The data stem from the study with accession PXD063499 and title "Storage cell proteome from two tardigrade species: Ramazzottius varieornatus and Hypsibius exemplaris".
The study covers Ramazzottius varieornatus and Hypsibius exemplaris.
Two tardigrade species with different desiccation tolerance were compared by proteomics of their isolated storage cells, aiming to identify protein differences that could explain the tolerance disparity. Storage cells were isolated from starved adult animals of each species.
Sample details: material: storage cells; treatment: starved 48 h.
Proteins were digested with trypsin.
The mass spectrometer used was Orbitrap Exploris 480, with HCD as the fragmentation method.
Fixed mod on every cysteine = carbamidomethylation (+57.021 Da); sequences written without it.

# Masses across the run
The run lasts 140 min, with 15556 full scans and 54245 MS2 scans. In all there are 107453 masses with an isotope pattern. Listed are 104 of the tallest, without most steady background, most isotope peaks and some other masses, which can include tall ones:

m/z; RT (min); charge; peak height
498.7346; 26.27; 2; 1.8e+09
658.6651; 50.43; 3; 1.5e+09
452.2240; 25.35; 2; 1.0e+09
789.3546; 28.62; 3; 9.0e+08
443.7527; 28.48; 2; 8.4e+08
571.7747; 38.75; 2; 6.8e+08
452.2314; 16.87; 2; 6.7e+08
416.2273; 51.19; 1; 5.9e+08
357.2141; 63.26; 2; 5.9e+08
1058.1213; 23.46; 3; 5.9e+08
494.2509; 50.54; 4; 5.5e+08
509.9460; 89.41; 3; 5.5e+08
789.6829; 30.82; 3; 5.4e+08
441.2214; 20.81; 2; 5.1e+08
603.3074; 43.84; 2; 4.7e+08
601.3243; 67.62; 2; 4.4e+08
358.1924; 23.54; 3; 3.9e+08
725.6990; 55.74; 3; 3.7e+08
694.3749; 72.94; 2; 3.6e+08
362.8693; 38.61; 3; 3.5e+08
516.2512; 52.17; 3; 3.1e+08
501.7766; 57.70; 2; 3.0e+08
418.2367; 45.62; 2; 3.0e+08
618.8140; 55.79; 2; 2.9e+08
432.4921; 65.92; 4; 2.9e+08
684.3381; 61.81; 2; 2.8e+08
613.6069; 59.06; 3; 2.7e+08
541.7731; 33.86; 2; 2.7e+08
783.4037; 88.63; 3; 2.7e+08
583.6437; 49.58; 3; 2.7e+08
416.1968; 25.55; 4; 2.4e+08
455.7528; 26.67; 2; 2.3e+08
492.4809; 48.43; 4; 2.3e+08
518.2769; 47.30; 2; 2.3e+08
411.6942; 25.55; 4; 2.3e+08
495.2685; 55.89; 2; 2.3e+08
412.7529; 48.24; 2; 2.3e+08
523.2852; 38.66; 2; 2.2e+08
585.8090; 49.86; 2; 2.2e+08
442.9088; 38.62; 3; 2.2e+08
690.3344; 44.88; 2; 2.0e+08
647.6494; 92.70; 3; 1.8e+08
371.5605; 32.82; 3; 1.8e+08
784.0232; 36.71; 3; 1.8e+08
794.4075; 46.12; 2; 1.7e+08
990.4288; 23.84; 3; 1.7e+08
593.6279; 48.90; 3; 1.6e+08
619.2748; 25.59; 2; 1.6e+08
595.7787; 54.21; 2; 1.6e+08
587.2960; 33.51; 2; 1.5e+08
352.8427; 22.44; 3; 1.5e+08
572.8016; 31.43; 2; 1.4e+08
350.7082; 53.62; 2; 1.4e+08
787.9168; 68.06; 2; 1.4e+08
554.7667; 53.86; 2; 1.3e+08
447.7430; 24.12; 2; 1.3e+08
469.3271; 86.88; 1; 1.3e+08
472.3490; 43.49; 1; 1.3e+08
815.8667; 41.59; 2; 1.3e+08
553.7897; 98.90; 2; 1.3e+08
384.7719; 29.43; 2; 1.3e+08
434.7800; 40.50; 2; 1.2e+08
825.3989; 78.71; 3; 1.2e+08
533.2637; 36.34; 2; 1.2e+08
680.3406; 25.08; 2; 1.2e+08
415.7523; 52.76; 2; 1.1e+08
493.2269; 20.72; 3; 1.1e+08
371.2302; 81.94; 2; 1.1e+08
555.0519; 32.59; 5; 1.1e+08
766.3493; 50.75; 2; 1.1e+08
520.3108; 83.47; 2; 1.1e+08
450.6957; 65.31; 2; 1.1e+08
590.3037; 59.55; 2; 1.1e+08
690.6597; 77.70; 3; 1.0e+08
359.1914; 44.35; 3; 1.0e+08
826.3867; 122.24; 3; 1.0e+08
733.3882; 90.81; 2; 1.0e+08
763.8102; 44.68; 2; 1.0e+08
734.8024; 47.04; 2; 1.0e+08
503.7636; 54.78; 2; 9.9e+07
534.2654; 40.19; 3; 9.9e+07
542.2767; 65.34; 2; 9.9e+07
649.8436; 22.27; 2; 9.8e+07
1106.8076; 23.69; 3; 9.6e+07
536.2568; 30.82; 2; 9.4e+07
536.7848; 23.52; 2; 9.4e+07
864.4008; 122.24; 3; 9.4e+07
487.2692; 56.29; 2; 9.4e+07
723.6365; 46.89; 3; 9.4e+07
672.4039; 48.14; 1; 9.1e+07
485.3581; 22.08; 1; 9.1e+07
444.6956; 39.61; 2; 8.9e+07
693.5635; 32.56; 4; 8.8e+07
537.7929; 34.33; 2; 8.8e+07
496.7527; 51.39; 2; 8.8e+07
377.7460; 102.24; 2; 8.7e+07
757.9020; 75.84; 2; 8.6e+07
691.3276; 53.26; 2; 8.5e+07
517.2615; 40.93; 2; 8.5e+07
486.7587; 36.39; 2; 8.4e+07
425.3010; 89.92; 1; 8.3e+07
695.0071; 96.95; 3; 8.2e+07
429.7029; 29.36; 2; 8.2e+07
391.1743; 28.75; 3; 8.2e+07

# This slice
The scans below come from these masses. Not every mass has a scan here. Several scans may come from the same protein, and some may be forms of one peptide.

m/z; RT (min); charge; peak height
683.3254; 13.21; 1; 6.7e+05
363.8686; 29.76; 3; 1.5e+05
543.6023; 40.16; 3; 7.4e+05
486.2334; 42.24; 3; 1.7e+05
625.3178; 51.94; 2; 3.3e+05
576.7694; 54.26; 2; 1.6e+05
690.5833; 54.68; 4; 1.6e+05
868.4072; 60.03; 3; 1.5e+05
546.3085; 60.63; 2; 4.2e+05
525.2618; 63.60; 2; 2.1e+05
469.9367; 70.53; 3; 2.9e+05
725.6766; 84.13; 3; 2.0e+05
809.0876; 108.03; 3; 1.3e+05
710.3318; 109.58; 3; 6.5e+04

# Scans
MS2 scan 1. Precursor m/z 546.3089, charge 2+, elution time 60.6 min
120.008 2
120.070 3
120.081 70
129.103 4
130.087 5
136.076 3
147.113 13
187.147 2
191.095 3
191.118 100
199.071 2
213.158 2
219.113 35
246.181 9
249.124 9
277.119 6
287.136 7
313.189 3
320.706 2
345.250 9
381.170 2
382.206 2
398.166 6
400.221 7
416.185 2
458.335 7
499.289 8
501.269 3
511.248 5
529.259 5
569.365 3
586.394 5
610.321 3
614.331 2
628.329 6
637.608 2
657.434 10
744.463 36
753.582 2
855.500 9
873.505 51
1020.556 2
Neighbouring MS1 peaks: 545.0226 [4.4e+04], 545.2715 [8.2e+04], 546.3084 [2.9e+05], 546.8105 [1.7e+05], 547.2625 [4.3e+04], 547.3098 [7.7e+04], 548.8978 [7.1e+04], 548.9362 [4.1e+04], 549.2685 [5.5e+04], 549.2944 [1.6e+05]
Assignments:
191.118: a2
120.081: imm(F)
873.505: y8
744.463: y7
219.113: b2
147.113: y1
657.434: y6
855.500: y8-H2O
246.181: y2
249.124: int FE-CO
345.250: y3
287.136: int SAQ
458.335: y4
400.221: int SAQL
277.119: int FE
130.087: y1-NH3
586.394: y5
129.103: y1-H2O
313.189: int AQL
569.365: y5-NH3
320.706: y6-NH3²⁺
213.158: int LV
Interpretation: AFESAQLVVK, very high, 99%
From: Hypoxia up-regulated protein 1 (RvY_05471-1, A0A1D1UYQ6)

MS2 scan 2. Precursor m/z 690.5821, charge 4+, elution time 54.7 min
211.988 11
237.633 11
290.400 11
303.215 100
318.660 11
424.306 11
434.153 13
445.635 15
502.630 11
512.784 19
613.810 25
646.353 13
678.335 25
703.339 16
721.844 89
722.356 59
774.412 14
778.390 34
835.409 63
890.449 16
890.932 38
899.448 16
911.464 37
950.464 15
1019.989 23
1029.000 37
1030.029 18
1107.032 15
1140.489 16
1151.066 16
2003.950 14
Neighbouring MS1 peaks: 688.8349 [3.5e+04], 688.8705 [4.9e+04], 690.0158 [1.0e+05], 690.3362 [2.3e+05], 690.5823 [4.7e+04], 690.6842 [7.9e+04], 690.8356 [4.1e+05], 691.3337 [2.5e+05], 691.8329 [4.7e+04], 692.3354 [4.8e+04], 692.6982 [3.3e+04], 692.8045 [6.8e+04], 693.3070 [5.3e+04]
Assignments:
303.215: y2
721.844: y12²⁺
835.409: y14²⁺
890.932: y15-NH3²⁺
1029.000: y18²⁺
911.464: y7
778.390: y13²⁺
678.335: y11²⁺
613.810: y10²⁺
1019.989: y18-H2O²⁺
512.784: y8²⁺
899.448: y15²⁺
890.449: y15-H2O²⁺
703.339: b8
1107.032: y20²⁺
774.412: y6
646.353: y5
Interpretation: AVSSDSGVGTTQNLSESDIHQDIDKR, very high, 99%
From: Glutaredoxin-related protein 5, mitochondrial (RvY_03275-1, A0A1D1UMJ3)

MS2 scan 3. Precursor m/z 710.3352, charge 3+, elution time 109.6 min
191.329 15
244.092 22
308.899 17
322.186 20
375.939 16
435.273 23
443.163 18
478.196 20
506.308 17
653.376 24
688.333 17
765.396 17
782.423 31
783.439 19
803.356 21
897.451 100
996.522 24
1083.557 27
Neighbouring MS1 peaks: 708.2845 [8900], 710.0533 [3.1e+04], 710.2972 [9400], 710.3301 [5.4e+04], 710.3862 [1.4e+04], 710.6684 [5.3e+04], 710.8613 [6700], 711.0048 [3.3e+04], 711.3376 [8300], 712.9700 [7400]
Assignments:
897.451: y7
782.423: y6
1083.557: y9
653.376: y5
996.522: y8
435.273: y3
244.092: int DQ
803.356: b7
478.196: b4
322.186: y2
765.396: y6-NH3
688.333: b6
506.308: y4
Interpretation: QM(ox)TTPLDQDSVDEFAIFR, very high, 99%
From: Importin N-terminal domain-containing protein (RvY_12417-1, A0A1D1VPV8)

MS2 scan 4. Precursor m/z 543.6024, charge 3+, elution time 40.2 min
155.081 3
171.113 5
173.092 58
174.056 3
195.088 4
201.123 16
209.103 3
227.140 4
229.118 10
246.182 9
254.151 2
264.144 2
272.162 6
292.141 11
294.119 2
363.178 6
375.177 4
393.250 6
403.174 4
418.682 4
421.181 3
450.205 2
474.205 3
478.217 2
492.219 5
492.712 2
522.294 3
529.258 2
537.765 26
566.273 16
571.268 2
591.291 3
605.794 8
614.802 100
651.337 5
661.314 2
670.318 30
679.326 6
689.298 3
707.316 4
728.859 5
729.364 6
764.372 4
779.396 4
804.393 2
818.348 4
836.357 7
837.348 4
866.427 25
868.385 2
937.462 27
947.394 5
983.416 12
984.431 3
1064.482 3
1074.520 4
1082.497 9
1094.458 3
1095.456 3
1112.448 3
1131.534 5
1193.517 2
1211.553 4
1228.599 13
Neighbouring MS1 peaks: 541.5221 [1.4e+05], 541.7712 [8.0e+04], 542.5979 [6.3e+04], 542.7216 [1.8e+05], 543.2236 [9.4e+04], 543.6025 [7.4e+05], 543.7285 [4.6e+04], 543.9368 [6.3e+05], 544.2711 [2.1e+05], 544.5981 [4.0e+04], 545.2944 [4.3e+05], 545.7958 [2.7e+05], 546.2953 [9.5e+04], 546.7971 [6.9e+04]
Assignments:
614.802: y11²⁺
173.092: b2
670.318: y12-H2O²⁺
937.462: y8
537.765: y9²⁺
866.427: y7
201.123: int VE-CO
566.273: y10²⁺
1228.599: y11
292.141: int PGH
229.118: int VE
246.182: y2
605.794: y11-H2O²⁺
363.178: int PGHA
679.326: y12²⁺
393.250: y3
729.364: y13²⁺ isotope
272.162: b3
1131.534: y10
171.113: int AV
651.337: y5
728.859: y13²⁺
764.372: y14²⁺
779.396: y6
195.088: int GH
1074.520: y9
209.103: int HA
522.294: y4
421.181: int EPGH
155.081: b2-H2O
254.151: b3-H2O
529.258: y9-NH3²⁺
Interpretation: TAVEPGHASQEEFVK, very high, 99%
From: Glycosyltransferase N-terminal domain-containing protein (RvY_10490-1, A0A1D1VCX8)

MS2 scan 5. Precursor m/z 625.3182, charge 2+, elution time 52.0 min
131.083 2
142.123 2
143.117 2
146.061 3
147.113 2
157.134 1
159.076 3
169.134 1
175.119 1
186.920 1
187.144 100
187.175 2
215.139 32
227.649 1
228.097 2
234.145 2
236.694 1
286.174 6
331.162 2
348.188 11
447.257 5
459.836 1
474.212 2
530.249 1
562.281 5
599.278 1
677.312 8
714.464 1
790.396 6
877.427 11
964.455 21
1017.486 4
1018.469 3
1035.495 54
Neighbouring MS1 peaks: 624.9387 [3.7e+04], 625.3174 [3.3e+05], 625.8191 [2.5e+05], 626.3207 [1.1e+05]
Assignments:
187.144: a2
1035.495: y10
215.139: b2
964.455: y9
877.427: y8
348.188: y3
677.312: y6
790.396: y7
286.174: b3
447.257: y4
562.281: y5
1017.486: y10-H2O
1018.469: y10-NH3
159.076: int AS
234.145: y2
147.113: y1
331.162: y3-NH3
131.083: int AS-CO
Interpretation: TIASSLDDVNSK, very high, 99%
From: Glycosyltransferase N-terminal domain-containing protein (RvY_10490-1, A0A1D1VCX8)

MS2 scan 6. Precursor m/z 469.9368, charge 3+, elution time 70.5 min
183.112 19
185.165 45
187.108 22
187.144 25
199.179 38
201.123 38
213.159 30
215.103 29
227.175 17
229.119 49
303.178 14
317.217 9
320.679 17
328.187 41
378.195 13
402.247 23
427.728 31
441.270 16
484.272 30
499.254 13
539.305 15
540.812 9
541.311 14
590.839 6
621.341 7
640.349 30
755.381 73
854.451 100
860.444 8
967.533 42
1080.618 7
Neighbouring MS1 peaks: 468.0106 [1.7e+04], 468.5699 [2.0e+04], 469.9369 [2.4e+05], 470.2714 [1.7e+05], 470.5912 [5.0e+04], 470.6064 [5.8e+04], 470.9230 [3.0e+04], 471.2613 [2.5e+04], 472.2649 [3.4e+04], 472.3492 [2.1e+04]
Assignments:
854.451: y7
755.381: y6
229.119: b2
185.165: int VL-CO
967.533: y8
328.187: b3
199.179: int LI-CO
201.123: a2
427.728: y7²⁺
640.349: y5
213.159: int VL
484.272: y8²⁺
215.103: int DV
402.247: y3
187.108: int DV-CO
227.175: int LI
320.679: y5²⁺
441.270: b4
539.305: y4
303.178: y2
378.195: y6²⁺
540.812: y9²⁺
1080.618: y9
Interpretation: LDVLIVDTHVQR, very high, 99%
From: Mevalonate kinase (RvY_15762-1, A0A1D1VW28)

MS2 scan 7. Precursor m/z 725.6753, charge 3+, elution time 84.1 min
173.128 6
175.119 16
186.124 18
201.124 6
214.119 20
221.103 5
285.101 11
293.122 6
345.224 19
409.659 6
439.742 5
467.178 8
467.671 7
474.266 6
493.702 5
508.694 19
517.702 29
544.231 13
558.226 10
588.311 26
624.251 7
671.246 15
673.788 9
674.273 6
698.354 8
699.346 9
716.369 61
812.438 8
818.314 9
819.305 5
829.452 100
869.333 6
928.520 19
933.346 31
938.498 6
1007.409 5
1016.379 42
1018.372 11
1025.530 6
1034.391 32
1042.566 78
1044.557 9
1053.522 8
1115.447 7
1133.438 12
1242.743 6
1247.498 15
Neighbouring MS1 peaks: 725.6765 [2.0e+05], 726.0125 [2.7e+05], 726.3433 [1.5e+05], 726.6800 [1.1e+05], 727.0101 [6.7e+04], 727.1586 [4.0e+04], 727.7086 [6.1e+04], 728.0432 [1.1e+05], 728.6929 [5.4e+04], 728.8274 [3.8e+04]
Assignments:
829.452: y7
1042.566: y9
716.369: y6
1016.379: b9-H2O
1034.391: b9
933.346: b8
517.702: b9²⁺
588.311: y5
214.119: int VN
928.520: y8
508.694: b9-H2O²⁺
345.224: y3
186.124: int VN-CO
175.119: y1
1247.498: b11
671.246: b6
285.101: b2
558.226: b10-H2O²⁺
818.314: b7
699.346: y6-NH3
673.788: b12²⁺
698.354: y6-H2O
467.178: b8²⁺
812.438: y7-NH3
624.251: b11²⁺
1115.447: b10-H2O
173.128: int TV-CO
1025.530: y9-NH3
201.124: int TV
474.266: y4
409.659: b7²⁺
221.103: b4²⁺
Interpretation: M(ox)HGVDDFDTVNVLQNEGIR, very high, 99%
From: Glutaredoxin-related protein 5, mitochondrial (RvY_03275-1, A0A1D1UMJ3)

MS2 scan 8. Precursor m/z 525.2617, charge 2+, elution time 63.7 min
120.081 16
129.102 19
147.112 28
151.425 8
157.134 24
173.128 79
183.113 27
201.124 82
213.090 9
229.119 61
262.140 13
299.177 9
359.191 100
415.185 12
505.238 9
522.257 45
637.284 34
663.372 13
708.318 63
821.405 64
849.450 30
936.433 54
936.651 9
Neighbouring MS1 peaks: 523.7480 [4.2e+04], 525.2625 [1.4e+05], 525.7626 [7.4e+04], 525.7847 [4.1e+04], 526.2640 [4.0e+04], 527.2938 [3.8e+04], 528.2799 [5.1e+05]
Assignments:
359.191: y3
201.124: a2
821.405: y7
708.318: y6
229.119: b2
936.433: y8
522.257: y4
637.284: y5
147.112: y1
129.102: y1-H2O
262.140: y2
415.185: int DLAD
Interpretation: LDLADYPDK, very high, 99%
From: Hypoxia up-regulated protein 1 (RvY_05471-1, A0A1D1UYQ6)

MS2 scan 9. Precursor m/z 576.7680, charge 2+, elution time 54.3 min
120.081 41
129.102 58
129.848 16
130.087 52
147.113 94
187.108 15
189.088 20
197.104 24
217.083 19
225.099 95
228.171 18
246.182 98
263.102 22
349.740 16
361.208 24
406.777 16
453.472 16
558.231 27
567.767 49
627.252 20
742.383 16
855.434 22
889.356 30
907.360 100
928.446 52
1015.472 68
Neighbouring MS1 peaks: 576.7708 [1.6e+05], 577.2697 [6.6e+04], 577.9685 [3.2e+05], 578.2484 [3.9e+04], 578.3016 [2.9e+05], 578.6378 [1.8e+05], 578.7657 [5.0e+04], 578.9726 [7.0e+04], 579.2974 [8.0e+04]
Assignments:
907.360: b8
246.182: y2
225.099: b2
147.113: y1
1015.472: y9
129.102: y1-H2O
928.446: y8
130.087: y1-NH3
567.767: p-H2O²⁺
120.081: imm(F)
889.356: b8-H2O
558.231: b5
361.208: y3
197.104: a2
263.102: int DF
627.252: b6-H2O
228.171: y2-H2O
742.383: y6
Interpretation: HSADFSFDVK, very high, 99%
From: Hypoxia up-regulated protein 1 (RvY_05471-1, A0A1D1UYQ6)

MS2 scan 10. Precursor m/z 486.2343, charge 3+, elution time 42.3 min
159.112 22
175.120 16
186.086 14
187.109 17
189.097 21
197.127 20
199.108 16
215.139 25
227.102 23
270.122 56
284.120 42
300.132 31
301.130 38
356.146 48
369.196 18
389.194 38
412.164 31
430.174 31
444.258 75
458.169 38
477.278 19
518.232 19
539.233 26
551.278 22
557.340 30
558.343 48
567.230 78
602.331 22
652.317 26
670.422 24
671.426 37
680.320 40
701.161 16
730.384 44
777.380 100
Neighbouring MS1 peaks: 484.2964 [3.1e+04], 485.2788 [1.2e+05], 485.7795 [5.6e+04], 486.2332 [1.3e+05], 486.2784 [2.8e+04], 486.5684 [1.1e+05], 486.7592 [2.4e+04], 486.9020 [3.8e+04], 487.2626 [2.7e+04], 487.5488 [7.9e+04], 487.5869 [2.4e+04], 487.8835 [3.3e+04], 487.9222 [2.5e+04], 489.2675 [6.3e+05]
Assignments:
777.380: b6
567.230: b4
356.146: int PEE
284.120: b4²⁺
680.320: b5
301.130: b2
389.194: b6²⁺
412.164: b3-H2O
430.174: b3
551.278: y4
518.232: b8²⁺
Interpretation: HYEHLPEEFQK, very high, 99%
From: Glycosyltransferase N-terminal domain-containing protein (RvY_10490-1, A0A1D1VCX8)

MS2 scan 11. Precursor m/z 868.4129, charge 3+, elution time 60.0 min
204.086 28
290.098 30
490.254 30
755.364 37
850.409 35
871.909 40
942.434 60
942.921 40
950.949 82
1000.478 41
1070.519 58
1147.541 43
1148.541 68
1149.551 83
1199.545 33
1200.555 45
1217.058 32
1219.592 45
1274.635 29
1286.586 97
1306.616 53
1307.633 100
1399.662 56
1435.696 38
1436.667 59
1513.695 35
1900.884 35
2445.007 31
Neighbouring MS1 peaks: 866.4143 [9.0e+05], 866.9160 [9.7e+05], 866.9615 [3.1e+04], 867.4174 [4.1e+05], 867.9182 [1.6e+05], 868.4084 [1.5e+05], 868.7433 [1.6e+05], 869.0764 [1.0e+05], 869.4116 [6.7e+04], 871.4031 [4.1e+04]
Assignments:
1286.586: y11
950.949: y17²⁺
942.434: y17-NH3²⁺
1070.519: y9
1399.662: y12
1200.555: y10 isotope
1000.478: y18²⁺
871.909: y15²⁺
755.364: y6
1900.884: y17
1513.695: y13
1199.545: y10
1217.058: y23²⁺
290.098: int SSD
490.254: y4
Interpretation: AVSSDSGVGTTQNLSESDIHQDIDK, high, 90%
From: Glutaredoxin-related protein 5, mitochondrial (RvY_03275-1, A0A1D1UMJ3)

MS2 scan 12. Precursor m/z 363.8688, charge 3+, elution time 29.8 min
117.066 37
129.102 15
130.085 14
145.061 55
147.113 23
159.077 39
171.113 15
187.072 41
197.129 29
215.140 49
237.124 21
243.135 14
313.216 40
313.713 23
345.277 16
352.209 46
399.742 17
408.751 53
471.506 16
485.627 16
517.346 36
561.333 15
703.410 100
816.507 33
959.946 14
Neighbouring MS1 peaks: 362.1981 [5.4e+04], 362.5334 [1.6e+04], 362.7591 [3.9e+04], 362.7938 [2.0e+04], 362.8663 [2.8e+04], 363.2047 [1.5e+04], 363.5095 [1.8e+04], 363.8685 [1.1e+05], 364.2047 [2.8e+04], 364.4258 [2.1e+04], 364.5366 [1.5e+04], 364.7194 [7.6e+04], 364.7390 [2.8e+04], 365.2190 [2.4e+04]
Assignments:
703.410: y6
145.061: b2
408.751: y7²⁺
215.140: int TL
352.209: y6²⁺
187.072: int GE
159.077: int GE-CO
117.066: a2
517.346: y4
197.129: int TL-H2O
147.113: y1
399.742: y7-H2O²⁺
171.113: int LG
129.102: y1-H2O
130.085: y1-NH3
243.135: int EL
Interpretation: SGELGETLRK, high, 90%
From: Glutaredoxin-related protein 5, mitochondrial (RvY_03275-1, A0A1D1UMJ3)

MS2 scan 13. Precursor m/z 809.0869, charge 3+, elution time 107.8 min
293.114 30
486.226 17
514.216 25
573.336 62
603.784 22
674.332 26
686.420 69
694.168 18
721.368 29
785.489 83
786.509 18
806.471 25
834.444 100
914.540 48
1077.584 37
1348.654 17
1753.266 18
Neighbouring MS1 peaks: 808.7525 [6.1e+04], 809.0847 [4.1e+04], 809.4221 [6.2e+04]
Assignments:
834.444: b8
785.489: y7
686.420: y6
573.336: y5
914.540: y8
1077.584: y9
293.114: int EY
721.368: b7
674.332: b13²⁺
514.216: int PTGEE
Interpretation: ILQHGDGLPTGEEYEVIADLVR selected as M+1, high, 90%
From: Mevalonate kinase (RvY_15762-1, A0A1D1VW28)

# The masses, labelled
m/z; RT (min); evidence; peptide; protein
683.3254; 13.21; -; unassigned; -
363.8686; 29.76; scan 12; SGELGETLRK; Glutaredoxin-related protein 5, mitochondrial (A0A1D1UMJ3)
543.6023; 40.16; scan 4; TAVEPGHASQEEFVK; Glycosyltransferase N-terminal domain-containing protein (A0A1D1VCX8)
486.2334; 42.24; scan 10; HYEHLPEEFQK; Glycosyltransferase N-terminal domain-containing protein (A0A1D1VCX8)
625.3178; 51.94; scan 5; TIASSLDDVNSK; Glycosyltransferase N-terminal domain-containing protein (A0A1D1VCX8)
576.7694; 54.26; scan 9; HSADFSFDVK; Hypoxia up-regulated protein 1 (A0A1D1UYQ6)
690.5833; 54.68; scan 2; AVSSDSGVGTTQNLSESDIHQDIDKR; Glutaredoxin-related protein 5, mitochondrial (A0A1D1UMJ3)
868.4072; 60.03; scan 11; AVSSDSGVGTTQNLSESDIHQDIDK; Glutaredoxin-related protein 5, mitochondrial (A0A1D1UMJ3)
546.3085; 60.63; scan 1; AFESAQLVVK; Hypoxia up-regulated protein 1 (A0A1D1UYQ6)
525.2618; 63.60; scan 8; LDLADYPDK; Hypoxia up-regulated protein 1 (A0A1D1UYQ6)
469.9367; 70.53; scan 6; LDVLIVDTHVQR; Mevalonate kinase (A0A1D1VW28)
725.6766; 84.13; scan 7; M(ox)HGVDDFDTVNVLQNEGIR; Glutaredoxin-related protein 5, mitochondrial (A0A1D1UMJ3)
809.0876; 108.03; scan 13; ILQHGDGLPTGEEYEVIADLVR selected as M+1; Mevalonate kinase (A0A1D1VW28)
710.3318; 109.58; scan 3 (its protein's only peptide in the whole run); QM(ox)TTPLDQDSVDEFAIFR; Importin N-terminal domain-containing protein (A0A1D1VPV8) (rests on one peptide)

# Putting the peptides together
- Scans 1, 8 and 9: 3 peptides of Hypoxia up-regulated protein 1 (RvY_05471-1, A0A1D1UYQ6). These scans cover residues 247-256, 482-491 and 646-654 of its 952 residues.
- Scans 2, 7, 11 and 12: 4 peptides of Glutaredoxin-related protein 5, mitochondrial (RvY_03275-1, A0A1D1UMJ3). These scans cover residues 26-51, 82-100 and 134-143 of its 174 residues.
- Scans 4, 5 and 10: 3 peptides of Glycosyltransferase N-terminal domain-containing protein (RvY_10490-1, A0A1D1VCX8). These scans cover residues 309-331 and 436-450 of its 458 residues.
- Scans 6 and 13: 2 peptides of Mevalonate kinase (RvY_15762-1, A0A1D1VW28). These scans cover residues 250-261 and 298-319 of its 405 residues.